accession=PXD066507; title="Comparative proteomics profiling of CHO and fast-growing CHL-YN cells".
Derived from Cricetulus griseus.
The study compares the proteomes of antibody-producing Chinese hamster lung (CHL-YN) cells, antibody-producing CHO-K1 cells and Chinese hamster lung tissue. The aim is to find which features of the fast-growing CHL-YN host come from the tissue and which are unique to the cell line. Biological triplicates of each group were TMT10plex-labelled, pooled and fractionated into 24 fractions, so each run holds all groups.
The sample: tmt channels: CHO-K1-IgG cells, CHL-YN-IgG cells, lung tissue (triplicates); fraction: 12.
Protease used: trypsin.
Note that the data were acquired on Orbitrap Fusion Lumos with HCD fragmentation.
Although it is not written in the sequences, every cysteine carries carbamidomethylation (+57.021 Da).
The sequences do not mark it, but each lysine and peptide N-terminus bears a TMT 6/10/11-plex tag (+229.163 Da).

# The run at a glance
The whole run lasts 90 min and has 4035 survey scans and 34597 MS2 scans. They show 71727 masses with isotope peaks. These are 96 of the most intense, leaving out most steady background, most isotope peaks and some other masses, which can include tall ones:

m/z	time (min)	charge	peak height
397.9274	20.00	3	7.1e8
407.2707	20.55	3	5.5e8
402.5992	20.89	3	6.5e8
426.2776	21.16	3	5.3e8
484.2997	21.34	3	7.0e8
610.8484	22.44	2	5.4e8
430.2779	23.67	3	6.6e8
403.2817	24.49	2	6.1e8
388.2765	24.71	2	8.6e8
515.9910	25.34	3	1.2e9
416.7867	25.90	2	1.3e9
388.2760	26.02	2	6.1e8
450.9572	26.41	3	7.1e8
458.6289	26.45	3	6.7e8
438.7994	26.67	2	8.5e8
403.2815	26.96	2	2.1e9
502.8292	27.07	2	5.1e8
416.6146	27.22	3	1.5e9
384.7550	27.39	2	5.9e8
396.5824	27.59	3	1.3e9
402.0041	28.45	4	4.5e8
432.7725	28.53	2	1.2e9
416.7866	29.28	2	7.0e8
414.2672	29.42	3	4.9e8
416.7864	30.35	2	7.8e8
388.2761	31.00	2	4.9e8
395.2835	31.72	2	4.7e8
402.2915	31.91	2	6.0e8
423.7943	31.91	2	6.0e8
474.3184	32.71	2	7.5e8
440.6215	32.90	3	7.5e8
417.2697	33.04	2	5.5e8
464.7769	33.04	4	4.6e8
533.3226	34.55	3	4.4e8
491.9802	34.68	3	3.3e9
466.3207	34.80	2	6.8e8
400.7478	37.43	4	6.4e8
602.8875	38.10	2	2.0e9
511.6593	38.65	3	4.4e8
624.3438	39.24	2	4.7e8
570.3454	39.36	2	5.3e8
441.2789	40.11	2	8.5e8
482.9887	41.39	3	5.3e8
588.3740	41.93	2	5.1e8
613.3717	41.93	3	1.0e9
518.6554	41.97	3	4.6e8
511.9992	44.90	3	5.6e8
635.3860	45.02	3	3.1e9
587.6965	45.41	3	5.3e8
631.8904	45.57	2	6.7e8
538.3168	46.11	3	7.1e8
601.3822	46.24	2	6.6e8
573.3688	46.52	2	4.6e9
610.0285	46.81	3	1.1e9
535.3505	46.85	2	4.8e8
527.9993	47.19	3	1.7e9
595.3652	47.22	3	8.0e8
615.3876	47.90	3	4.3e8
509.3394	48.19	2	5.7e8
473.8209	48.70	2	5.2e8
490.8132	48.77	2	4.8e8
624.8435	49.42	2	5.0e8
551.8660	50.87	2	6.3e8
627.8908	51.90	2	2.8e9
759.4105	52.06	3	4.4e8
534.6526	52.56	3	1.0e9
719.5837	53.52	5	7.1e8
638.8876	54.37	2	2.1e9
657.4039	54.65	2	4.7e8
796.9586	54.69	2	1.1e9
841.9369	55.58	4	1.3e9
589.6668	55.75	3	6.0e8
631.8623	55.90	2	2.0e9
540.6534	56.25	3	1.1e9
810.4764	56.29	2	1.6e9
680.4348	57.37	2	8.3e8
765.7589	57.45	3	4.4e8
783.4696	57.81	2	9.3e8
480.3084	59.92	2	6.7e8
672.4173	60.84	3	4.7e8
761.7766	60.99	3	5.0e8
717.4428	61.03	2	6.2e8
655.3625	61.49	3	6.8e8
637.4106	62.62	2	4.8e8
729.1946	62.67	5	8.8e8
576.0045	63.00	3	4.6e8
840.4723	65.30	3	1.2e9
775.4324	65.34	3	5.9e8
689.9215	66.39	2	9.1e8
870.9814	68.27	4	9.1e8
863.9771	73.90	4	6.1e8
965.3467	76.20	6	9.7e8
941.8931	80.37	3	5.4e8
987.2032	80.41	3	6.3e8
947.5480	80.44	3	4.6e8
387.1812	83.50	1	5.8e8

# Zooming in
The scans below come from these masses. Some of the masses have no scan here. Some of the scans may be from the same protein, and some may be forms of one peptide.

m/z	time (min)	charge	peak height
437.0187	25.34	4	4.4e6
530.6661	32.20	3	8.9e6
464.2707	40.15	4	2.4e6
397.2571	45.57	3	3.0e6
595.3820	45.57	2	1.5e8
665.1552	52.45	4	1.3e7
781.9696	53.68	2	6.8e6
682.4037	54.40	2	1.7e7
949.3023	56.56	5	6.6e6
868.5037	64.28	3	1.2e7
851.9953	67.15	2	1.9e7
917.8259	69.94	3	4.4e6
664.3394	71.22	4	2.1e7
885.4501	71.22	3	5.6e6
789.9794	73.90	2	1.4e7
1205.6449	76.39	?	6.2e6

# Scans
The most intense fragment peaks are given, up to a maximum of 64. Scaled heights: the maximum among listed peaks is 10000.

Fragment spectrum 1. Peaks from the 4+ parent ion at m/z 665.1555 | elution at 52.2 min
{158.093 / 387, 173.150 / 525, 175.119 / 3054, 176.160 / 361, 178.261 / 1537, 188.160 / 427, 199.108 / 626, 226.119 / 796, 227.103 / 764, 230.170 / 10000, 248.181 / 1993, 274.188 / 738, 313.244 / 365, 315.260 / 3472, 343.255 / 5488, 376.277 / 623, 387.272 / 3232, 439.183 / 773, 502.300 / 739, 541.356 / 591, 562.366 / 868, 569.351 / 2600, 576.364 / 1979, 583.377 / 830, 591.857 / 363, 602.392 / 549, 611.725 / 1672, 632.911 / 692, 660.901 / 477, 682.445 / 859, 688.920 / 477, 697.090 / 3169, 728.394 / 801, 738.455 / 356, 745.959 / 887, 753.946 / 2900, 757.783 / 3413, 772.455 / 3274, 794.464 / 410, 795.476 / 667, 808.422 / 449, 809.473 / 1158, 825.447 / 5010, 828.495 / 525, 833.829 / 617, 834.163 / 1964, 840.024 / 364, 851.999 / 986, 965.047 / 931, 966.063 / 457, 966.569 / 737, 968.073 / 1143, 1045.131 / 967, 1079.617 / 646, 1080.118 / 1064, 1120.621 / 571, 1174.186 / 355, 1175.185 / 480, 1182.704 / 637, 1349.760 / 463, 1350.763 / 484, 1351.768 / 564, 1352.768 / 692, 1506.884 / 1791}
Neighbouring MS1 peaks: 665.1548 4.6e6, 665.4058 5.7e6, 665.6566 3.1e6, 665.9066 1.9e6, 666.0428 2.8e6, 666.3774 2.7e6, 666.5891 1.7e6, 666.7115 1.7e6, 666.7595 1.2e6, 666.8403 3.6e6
Candidates, best first:
1. LPEPQKPQVKPPEDIVR - very strong, 99%
Source protein: Zona occludens protein 1 (Tjp1, A0A9J7JLA0)
Fragment matches: 230.170 = cleaved tag, 343.255 = b1, 825.447 = y7, 315.260 = a1, 757.783 = b14 3+, 772.455 = y16 3+, 387.272 = y3, 697.090 = y14 3+, 175.119 = y1, 753.946 = y11 2+, 569.351 = b3, 576.364 = b6 2+, 1506.884 = y11, 611.725 = b10 3+, 809.473 = int(PEPQK), 1045.131 = y14 2+, 682.445 = int(KPQV), 583.377 = int(PQK), 728.394 = y6, 226.119 = int(PQ), 439.183 = int(PPED), 227.103 = int(PE), 502.300 = y4, 274.188 = y2, 795.476 = b15 3+, 1182.704 = y8, 199.108 = int(PE-CO), 541.356 = a3, 828.495 = b16 3+, 660.901 = precursor-NH3 4+, 688.920 = b8 2+, 808.422 = y7-NH3, 794.464 = b5, 158.093 = y1-NH3, 591.857 = y8 2+, 738.455 = b9 2+

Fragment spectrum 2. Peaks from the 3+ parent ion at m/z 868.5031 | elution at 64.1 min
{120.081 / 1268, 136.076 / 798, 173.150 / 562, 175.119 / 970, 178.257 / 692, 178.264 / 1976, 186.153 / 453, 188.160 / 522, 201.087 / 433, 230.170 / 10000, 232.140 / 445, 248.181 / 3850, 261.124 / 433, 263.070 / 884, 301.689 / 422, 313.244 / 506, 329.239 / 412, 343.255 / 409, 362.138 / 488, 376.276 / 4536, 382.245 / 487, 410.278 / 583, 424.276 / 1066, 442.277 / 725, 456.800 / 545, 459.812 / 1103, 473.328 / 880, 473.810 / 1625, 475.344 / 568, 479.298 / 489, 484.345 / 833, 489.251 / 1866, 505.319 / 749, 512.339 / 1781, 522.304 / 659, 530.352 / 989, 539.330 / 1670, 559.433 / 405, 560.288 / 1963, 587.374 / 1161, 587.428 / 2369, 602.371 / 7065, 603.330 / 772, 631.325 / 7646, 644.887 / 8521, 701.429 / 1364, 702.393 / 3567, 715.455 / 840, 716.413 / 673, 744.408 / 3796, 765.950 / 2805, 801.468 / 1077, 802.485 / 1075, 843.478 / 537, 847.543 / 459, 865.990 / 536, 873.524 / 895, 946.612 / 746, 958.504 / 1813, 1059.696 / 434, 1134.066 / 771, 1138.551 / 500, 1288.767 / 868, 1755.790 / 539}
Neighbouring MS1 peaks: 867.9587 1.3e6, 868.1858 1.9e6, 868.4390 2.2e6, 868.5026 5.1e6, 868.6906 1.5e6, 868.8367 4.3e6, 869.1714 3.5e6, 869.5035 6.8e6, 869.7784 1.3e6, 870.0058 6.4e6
Candidates, best first:
1. KPYVLNDLEAEASLPEK - very strong, 99%
Source protein: Nucleolar protein 16 (Nop16, G3H196)
Fragment matches: 230.170 = cleaved tag, 644.887 = b7 2+, 602.371 = y3, 376.276 = y1, 765.950 = b9 2+, 587.428 = b1, 473.810 = b4 2+, 701.429 = b8 2+, 587.374 = b6 2+, 801.468 = b10 2+, 802.485 = y5, 424.276 = b3 2+, 530.352 = b5 2+, 873.524 = y6, 1288.767 = b7, 715.455 = y4, 136.076 = imm. Y, 505.319 = y2, 946.612 = b4, 865.990 = b11 2+, 847.543 = b3, 1059.696 = b5, 201.087 = int(EA), 261.124 = int(PY), 301.689 = y3 2+, 559.433 = a1

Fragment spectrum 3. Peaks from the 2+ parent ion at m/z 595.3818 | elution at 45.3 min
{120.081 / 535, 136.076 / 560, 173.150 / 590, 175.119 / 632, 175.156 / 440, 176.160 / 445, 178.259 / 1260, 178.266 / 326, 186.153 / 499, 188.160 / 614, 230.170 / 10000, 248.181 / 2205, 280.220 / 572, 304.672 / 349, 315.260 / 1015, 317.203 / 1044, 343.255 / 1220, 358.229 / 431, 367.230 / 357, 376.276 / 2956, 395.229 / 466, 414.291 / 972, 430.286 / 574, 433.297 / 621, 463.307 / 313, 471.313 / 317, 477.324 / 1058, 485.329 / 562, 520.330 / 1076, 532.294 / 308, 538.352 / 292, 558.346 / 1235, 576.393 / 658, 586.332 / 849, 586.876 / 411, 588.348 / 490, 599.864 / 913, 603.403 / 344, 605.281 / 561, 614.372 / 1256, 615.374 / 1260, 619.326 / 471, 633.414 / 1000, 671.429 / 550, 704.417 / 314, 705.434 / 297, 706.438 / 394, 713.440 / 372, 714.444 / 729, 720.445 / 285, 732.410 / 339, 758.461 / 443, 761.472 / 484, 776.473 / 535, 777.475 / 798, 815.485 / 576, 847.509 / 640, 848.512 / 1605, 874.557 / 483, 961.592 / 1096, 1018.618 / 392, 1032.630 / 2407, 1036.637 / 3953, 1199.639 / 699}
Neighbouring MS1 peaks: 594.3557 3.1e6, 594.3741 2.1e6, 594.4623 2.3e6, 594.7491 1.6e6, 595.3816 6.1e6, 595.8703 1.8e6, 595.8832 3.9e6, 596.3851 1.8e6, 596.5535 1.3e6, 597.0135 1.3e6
Candidates, best first:
1. LAAEVTK - very strong, 99%
Source protein: Tyrosine--tRNA ligase (Yars2, A0A8C2MSX7)
Fragment matches: 230.170 = cleaved tag, 376.276 = y1, 614.372 = b4, 343.255 = b1, 477.324 = y2, 315.260 = a1, 414.291 = b2, 576.393 = y3, 847.509 = y6, 485.329 = b3, 776.473 = y5, 758.461 = y5-H2O, 713.440 = b5, 705.434 = y4

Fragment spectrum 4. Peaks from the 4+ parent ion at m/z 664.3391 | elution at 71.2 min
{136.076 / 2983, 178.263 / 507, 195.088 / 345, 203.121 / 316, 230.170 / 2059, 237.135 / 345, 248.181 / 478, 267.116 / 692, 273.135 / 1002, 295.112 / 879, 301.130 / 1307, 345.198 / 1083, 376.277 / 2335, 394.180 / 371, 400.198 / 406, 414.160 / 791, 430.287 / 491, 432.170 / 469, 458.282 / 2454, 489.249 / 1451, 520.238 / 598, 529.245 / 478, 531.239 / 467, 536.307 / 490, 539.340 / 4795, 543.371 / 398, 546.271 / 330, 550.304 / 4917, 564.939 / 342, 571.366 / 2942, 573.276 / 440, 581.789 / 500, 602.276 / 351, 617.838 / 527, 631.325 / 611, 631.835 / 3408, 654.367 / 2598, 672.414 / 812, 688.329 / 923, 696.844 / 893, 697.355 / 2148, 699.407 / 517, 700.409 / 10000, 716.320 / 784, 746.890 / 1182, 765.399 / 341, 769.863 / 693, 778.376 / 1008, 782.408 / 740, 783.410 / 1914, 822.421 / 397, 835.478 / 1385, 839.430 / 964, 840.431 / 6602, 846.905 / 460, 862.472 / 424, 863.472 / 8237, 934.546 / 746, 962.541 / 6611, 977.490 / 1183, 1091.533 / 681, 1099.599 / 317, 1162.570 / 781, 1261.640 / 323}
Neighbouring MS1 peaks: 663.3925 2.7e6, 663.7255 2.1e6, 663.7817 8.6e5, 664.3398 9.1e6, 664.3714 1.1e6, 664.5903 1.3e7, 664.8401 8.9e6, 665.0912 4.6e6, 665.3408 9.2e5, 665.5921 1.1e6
Candidates, best first:
1. DLIEYVHYMVANHGEDYK - very strong, 99%
Source protein: Nucleolar protein 16 (Nop16, G3H196)
Fragment matches: 700.409 = b4, 863.472 = b5, 962.541 = b6, 840.431 = y5, 550.304 = b7 2+, 539.340 = y2, 631.835 = b8 2+, 136.076 = imm. Y, 571.366 = b3, 654.367 = y3, 458.282 = b2, 376.277 = y1, 697.355 = b9 2+, 230.170 = cleaved tag, 783.410 = y4, 489.249 = y6 2+, 835.478 = a5, 301.130 = int(HY), 977.490 = y6, 746.890 = b10 2+, 345.198 = b1, 778.376 = y11 2+, 273.135 = int(HY-CO), 839.430 = b12 2+, 688.329 = y10-NH3 2+, 696.844 = y10 2+, 295.112 = int(YM), 672.414 = a4, 1162.570 = y8, 934.546 = a6, 782.408 = b11 2+, 769.863 = y11-NH3 2+, 267.116 = int(YM-CO), 1091.533 = y7, 631.325 = y9 2+, 581.789 = y8 2+, 430.287 = a2, 529.245 = int(EYVH), 432.170 = int(HYM), 531.239 = int(VHYM), 846.905 = y12 2+, 573.276 = y8-NH3 2+, 400.198 = int(YVH), 543.371 = a3, 822.421 = y5-H2O, 394.180 = int(YMV), 237.135 = int(VH), 195.088 = int(HG), 564.939 = y12 3+, 765.399 = y4-H2O, 546.271 = y7 2+, 1261.640 = y9, 1099.599 = b7

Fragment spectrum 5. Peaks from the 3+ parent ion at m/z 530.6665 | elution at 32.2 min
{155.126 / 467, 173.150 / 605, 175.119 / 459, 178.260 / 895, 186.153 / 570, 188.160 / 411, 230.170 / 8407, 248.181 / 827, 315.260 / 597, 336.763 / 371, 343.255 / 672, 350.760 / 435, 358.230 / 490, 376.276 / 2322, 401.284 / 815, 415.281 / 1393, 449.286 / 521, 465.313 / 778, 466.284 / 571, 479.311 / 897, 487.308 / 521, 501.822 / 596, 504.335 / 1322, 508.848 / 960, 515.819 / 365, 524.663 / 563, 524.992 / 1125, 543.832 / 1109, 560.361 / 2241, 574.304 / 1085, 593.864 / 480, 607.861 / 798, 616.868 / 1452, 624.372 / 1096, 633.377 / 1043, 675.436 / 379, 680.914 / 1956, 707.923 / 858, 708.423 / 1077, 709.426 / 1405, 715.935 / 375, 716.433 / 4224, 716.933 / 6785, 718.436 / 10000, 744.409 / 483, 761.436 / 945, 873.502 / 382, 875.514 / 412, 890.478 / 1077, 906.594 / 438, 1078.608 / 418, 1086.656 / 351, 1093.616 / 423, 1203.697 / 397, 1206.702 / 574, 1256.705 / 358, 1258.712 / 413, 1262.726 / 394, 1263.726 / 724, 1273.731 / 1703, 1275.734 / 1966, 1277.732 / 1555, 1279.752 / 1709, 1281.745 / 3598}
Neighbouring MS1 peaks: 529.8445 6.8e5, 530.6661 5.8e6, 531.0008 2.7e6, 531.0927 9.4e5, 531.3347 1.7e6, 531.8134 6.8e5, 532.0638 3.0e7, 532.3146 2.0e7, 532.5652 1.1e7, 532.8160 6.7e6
Candidates, best first:
1. LKEQEQK - very strong, 99%
Source protein: Bromodomain adjacent to zinc finger domain protein 1A (H671_5g14938, A0A061I383)
Fragment matches: 230.170 = cleaved tag, 376.276 = y1, 415.281 = b3 2+, 504.335 = y2, 524.992 = precursor-NH3 3+, 543.832 = b5 2+, 624.372 = y6 2+, 890.478 = y5, 633.377 = y3, 761.436 = y4, 479.311 = b4 2+, 607.861 = b6 2+, 343.255 = b1, 315.260 = a1, 524.663 = precursor-H2O 3+, 487.308 = y2-NH3, 744.409 = y4-NH3, 350.760 = b2 2+, 1086.656 = b5

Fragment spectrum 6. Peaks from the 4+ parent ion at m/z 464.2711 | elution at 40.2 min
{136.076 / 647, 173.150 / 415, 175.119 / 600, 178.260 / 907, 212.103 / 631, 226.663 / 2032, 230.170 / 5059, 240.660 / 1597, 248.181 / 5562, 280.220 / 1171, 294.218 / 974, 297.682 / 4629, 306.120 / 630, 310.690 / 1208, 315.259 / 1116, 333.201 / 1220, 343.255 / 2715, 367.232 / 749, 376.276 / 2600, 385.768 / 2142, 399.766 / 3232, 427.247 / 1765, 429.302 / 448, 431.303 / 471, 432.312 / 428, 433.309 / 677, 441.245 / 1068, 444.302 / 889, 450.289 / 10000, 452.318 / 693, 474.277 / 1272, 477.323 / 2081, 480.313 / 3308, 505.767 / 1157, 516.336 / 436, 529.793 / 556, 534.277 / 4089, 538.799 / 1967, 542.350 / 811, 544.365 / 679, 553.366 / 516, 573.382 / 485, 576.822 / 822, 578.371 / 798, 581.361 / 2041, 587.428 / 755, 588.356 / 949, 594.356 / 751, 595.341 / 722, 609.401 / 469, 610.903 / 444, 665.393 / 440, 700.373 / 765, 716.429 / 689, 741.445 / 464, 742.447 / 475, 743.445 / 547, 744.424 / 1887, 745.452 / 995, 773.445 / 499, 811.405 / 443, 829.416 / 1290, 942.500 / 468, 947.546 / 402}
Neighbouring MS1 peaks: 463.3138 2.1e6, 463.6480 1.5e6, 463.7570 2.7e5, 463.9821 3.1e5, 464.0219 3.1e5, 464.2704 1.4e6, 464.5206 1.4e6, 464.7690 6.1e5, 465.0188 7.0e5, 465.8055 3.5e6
Candidates, best first:
1. KSTDADLAMSK - strong, 95%
Source protein: Bridging integrator 3 (Bin3, A0A9J7HFG0)
Fragment matches: 230.170 = cleaved tag, 297.682 = y3 2+, 376.276 = y1, 538.799 = b6 2+, 333.201 = y4 2+, 294.218 = b1 2+, 587.428 = b1, 594.356 = y3, 595.341 = b7 2+, 529.793 = b6-H2O 2+, 665.393 = y4

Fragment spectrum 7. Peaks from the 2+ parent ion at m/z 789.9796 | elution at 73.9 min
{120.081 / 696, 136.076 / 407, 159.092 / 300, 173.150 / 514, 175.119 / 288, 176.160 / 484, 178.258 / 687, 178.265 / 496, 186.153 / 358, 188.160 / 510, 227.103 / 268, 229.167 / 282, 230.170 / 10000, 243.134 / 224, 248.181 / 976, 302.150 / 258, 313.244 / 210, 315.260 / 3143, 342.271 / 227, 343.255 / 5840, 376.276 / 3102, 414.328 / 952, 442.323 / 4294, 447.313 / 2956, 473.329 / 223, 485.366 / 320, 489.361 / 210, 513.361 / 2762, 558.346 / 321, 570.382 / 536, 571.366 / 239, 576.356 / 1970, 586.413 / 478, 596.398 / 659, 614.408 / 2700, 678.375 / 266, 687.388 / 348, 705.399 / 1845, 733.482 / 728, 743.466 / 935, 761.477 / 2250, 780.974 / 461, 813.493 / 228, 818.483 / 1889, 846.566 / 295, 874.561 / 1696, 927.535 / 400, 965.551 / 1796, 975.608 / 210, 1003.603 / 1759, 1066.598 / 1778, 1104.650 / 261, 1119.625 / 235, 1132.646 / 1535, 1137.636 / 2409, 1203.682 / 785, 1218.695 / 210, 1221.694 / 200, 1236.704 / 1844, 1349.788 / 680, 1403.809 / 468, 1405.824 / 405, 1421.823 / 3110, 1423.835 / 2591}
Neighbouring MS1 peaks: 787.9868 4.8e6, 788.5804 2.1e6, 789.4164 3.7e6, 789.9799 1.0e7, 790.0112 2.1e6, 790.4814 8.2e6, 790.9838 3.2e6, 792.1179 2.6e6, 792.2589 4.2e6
Candidates, best first:
1. LVATFLEEAK - very strong, 99%
Source protein: Alpha-1-antitrypsin (Serpina1, G3I296)
Fragment matches: 230.170 = cleaved tag, 343.255 = b1, 442.323 = b2, 315.260 = a1, 376.276 = y1, 447.313 = y2, 513.361 = b3, 614.408 = b4, 1137.636 = y8, 761.477 = b5, 576.356 = y3, 818.483 = y5, 705.399 = y4, 1236.704 = y9, 965.551 = y6, 1066.598 = y7, 1003.603 = b7, 874.561 = b6, 1132.646 = b8, 414.328 = a2, 743.466 = b5-H2O, 1203.682 = b9, 733.482 = a5, 120.081 = imm. F, 596.398 = b4-H2O, 586.413 = a4, 780.974 = precursor-H2O 2+, 687.388 = y4-H2O, 558.346 = y3-H2O, 485.366 = a3, 846.566 = a6, 1104.650 = a8, 1119.625 = y8-H2O, 243.134 = int(LE), 975.608 = a7, 1218.695 = y9-H2O

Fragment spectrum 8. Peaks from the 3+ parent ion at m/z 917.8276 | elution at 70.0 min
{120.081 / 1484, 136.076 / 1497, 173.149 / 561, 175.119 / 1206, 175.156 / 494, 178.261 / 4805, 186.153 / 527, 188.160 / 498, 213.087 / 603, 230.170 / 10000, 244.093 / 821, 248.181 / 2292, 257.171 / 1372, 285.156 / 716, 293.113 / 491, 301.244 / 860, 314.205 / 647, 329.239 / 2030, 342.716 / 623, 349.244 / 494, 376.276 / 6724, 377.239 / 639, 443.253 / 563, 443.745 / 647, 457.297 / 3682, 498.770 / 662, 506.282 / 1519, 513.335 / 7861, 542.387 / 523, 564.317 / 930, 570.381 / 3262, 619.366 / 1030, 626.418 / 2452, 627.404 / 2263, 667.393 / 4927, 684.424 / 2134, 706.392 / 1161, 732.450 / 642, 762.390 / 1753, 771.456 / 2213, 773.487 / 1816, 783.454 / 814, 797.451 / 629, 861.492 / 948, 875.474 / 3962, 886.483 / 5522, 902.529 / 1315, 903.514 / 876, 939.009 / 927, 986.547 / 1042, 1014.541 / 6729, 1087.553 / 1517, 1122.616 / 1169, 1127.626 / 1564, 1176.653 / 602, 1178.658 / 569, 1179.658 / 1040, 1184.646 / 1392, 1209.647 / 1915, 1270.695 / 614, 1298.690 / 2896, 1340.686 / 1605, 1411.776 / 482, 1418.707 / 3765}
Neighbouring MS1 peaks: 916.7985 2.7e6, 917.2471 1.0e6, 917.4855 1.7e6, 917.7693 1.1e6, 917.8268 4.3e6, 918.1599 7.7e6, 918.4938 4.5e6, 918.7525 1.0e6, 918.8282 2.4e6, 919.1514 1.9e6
Candidates, best first:
1. VQLGGSDQLGNIMSGYEFIHK - very strong, 99%
Source protein: Tyrosine--tRNA ligase (Yars2, A0A8C2MSX7)
Fragment matches: 230.170 = cleaved tag, 513.335 = y2, 1014.541 = b8, 376.276 = y1, 886.483 = b7, 667.393 = b5-NH3, 457.297 = b2, 570.381 = b3, 1298.690 = b11, 626.418 = y3, 627.404 = b4, 771.456 = b6, 684.424 = b5, 329.239 = b1, 1209.647 = y8, 773.487 = y4, 1340.686 = y9, 1127.626 = b9, 136.076 = imm. Y, 120.081 = imm. F, 1184.646 = b10, 257.171 = y2 2+, 902.529 = y5, 1122.616 = y7, 986.547 = a8, 301.244 = a1, 244.093 = int(DQ), 285.156 = int(LGN), 1270.695 = a11, 443.253 = y5-NH3 2+, 542.387 = a3, 293.113 = int(YE), 1411.776 = b12

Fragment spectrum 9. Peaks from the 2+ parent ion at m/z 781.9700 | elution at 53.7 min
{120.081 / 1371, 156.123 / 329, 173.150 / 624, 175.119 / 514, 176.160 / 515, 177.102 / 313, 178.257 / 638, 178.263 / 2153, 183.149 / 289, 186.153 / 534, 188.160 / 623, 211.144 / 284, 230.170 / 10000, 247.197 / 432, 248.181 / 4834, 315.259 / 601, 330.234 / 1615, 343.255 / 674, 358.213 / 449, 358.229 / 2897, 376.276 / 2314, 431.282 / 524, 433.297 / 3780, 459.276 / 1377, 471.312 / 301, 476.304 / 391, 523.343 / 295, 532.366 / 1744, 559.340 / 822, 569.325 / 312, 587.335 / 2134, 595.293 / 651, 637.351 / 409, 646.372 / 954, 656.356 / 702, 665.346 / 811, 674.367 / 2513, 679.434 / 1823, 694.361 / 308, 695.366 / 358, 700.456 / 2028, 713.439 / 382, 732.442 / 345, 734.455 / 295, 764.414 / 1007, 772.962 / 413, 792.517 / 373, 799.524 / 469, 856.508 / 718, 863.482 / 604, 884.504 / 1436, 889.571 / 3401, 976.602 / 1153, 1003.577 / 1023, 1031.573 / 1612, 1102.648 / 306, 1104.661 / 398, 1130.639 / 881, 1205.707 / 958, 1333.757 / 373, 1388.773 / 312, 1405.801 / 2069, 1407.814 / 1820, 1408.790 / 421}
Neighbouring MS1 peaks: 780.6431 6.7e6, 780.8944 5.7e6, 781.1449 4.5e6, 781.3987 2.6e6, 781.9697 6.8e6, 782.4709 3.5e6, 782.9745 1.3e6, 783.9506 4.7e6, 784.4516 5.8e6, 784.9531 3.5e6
Candidates, best first:
1. QTQSPLFVGK - very strong, 99%
Source protein: Alpha-1-antitrypsin (Serpina1, G3I296)
Fragment matches: 230.170 = cleaved tag, 433.297 = y2, 889.571 = y6, 358.229 = b1, 674.367 = b4, 376.276 = y1, 587.335 = b3, 679.434 = y4, 532.366 = y3, 330.234 = a1, 1031.573 = b7, 884.504 = b6, 459.276 = b2, 120.081 = imm. F, 976.602 = y7, 1003.577 = a7, 1205.707 = y9, 646.372 = a4, 1130.639 = b8, 559.340 = a3, 856.508 = a6, 656.356 = b4-H2O, 431.282 = a2, 358.213 = int(PLF), 772.962 = precursor-H2O 2+, 1104.661 = y8, 792.517 = y5, 569.325 = b3-H2O, 1102.648 = a8, 183.149 = int(PL-CO), 211.144 = int(PL)

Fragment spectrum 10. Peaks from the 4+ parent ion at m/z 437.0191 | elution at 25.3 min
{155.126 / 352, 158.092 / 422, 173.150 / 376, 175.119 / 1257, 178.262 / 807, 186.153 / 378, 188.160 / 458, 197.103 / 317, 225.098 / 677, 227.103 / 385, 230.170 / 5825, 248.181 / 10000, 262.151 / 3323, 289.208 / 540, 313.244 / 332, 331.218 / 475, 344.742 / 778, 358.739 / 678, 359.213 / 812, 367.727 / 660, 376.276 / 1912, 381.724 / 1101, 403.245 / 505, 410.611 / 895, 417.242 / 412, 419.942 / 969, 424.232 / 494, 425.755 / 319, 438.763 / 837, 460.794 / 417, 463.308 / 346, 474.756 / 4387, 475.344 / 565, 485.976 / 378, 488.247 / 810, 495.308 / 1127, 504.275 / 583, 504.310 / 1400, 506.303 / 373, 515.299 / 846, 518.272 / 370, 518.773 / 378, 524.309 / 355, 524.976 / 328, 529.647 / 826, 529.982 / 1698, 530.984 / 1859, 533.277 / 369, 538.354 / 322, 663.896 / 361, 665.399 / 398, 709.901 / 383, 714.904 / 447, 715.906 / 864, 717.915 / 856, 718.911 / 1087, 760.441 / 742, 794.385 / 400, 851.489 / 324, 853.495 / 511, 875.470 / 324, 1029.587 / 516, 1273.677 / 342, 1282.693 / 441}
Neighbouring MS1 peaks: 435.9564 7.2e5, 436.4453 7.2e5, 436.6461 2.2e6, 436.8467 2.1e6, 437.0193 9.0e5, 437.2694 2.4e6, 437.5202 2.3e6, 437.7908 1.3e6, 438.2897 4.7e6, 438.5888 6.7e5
Candidates, best first:
1. EKPSKPESR - moderate, 75%
Source protein: Tudor domain-containing protein 3 (H671_1g1974, A0A061ILG4), if the peptide is right
Fragment matches: 230.170 = cleaved tag, 262.151 = y2, 175.119 = y1, 495.308 = b7 3+, 419.942 = b5 3+, 515.299 = y7 2+, 359.213 = b1, 488.247 = y4, 358.739 = b2 2+, 1029.587 = y7, 331.218 = a1, 158.092 = y1-NH3

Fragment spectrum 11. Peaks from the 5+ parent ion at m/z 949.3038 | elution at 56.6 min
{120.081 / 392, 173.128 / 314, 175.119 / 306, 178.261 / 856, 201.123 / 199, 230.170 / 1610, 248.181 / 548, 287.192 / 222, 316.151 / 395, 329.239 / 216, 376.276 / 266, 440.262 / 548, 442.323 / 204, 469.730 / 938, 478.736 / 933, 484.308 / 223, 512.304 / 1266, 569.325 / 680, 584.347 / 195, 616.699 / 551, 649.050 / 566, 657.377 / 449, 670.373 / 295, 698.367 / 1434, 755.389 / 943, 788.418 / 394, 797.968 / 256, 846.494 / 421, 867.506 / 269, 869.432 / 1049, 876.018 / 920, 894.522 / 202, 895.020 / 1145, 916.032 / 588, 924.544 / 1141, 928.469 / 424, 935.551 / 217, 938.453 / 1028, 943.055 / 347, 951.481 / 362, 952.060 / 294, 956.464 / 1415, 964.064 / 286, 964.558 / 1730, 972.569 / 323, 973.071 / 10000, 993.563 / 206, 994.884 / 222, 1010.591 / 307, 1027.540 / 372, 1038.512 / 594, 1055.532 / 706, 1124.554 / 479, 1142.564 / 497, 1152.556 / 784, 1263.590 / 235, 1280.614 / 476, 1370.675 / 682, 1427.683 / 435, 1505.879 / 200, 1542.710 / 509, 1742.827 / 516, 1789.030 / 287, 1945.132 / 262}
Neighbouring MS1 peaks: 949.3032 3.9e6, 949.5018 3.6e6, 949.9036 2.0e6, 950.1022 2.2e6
Candidates, best first:
1. GPQGEGNSVSLDFQNSYMSKPDPPPAQSKPAVFRPPAR isolated at M+1 - strong, 90%
Source protein: Zona occludens protein 1 (Tjp1, A0A9J7JLA0)
Fragment matches: 973.071 = y16 2+, 964.558 = y16-NH3 2+, 230.170 = cleaved tag, 698.367 = b5, 956.464 = b8, 512.304 = b3, 924.544 = y15 2+, 869.432 = b7, 938.453 = b8-H2O, 755.389 = b6, 876.018 = y14 2+, 1055.532 = b9, 1370.675 = b12, 569.325 = b4, 1038.512 = b9-NH3, 916.032 = y15-NH3 2+, 649.050 = y16 3+, 616.699 = y15 3+, 440.262 = y4, 1742.827 = b15-NH3, 1142.564 = b10, 1124.554 = b10-H2O, 657.377 = int(SKPD), 928.469 = a8, 316.151 = int(SLD), 120.081 = imm. F, 1027.540 = a9, 173.128 = int(SL-CO), 1010.591 = y9, 175.119 = y1, 670.373 = a5, 964.064 = y16-H2O 2+, 867.506 = y14-NH3 2+, 1945.132 = y16, 484.308 = a3, 287.192 = b1, 994.884 = y23 3+, 993.563 = y9-NH3, 201.123 = int(SL), 584.347 = y14 3+

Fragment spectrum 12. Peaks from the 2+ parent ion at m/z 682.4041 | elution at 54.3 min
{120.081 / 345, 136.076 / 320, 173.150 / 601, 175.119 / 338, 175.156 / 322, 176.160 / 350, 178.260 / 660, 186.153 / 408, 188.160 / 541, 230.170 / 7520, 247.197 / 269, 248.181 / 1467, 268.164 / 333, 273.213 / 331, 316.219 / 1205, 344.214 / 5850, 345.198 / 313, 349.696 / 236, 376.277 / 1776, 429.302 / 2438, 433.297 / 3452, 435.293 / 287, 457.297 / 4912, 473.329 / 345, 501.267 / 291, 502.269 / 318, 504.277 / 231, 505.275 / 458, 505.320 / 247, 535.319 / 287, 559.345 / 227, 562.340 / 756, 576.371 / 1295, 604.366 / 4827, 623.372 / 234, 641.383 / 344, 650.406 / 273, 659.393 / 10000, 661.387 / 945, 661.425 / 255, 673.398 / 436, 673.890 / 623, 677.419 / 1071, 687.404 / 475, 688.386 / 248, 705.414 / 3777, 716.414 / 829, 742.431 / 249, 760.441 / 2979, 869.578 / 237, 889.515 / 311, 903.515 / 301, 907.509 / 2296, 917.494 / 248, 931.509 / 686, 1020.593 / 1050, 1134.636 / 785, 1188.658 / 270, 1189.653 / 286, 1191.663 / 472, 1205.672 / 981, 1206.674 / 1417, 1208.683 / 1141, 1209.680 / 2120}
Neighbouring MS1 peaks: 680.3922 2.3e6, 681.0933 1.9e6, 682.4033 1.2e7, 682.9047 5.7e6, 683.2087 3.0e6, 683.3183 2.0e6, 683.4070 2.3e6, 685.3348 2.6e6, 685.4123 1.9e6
Candidates, best first:
1. NLFTPEGK - very strong, 99%
Source protein: cAMP-dependent protein kinase type II-alpha regulatory subunit (H671_4g13289, A0A061I570)
Fragment matches: 659.393 = y4, 230.170 = cleaved tag, 344.214 = b1, 457.297 = b2, 604.366 = b3, 705.414 = b4, 433.297 = y2, 760.441 = y5, 429.302 = a2, 907.509 = y6, 376.277 = y1, 576.371 = a3, 316.219 = a1, 677.419 = a4, 1020.593 = y7, 562.340 = y3, 931.509 = b6, 673.890 = precursor-NH3 2+, 687.404 = b4-H2O, 673.398 = precursor-H2O 2+, 120.081 = imm. F, 641.383 = y4-H2O, 903.515 = a6, 742.431 = y5-H2O, 688.386 = b4-NH3

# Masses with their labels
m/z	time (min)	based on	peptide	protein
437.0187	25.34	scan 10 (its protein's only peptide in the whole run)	EKPSKPESR (uncertain)	Tudor domain-containing protein 3 (A0A061ILG4), if the peptide is right (rests on one peptide)
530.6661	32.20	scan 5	LKEQEQK	Bromodomain adjacent to zinc finger domain protein 1A (A0A061I383)
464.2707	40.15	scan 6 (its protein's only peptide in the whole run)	KSTDADLAMSK	Bin3 (rests on one peptide)
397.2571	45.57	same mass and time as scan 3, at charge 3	LAAEVTK	Yars2
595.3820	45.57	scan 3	LAAEVTK	Yars2
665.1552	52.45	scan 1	LPEPQKPQVKPPEDIVR	Tjp1
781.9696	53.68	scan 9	QTQSPLFVGK	Serpina1
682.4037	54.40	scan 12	NLFTPEGK	cAMP-dependent protein kinase type II-alpha regulatory subunit (A0A061I570)
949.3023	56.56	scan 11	GPQGEGNSVSLDFQNSYMSKPDPPPAQSKPAVFRPPAR isolated at M+1	Tjp1
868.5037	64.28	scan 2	KPYVLNDLEAEASLPEK	Nop16
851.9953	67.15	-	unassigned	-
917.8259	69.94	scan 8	VQLGGSDQLGNIMSGYEFIHK	Yars2
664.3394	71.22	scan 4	DLIEYVHYMVANHGEDYK	Nop16
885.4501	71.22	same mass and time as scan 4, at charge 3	DLIEYVHYMVANHGEDYK	Nop16
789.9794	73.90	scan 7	LVATFLEEAK	Serpina1
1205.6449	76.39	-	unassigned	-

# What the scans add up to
- Scans 1 and 11: 2 peptides of Zona occludens protein 1 (Tjp1, A0A9J7JLA0). These scans cover residues 1326-1342 and 1452-1489 of its 1766 residues.
- Scans 2 and 4: 2 peptides of Nucleolar protein 16 (Nop16, G3H196). These scans cover residues 90-106 and 114-131 of its 178 residues.
- Scans 3 and 8: 2 peptides of Tyrosine--tRNA ligase (Yars2, A0A8C2MSX7). These scans cover residues 235-255 and 344-350 of its 472 residues.
- Scans 7 and 9: 2 peptides of Alpha-1-antitrypsin (Serpina1, G3I296). These scans cover residues 145-154 and 397-406 of its 412 residues.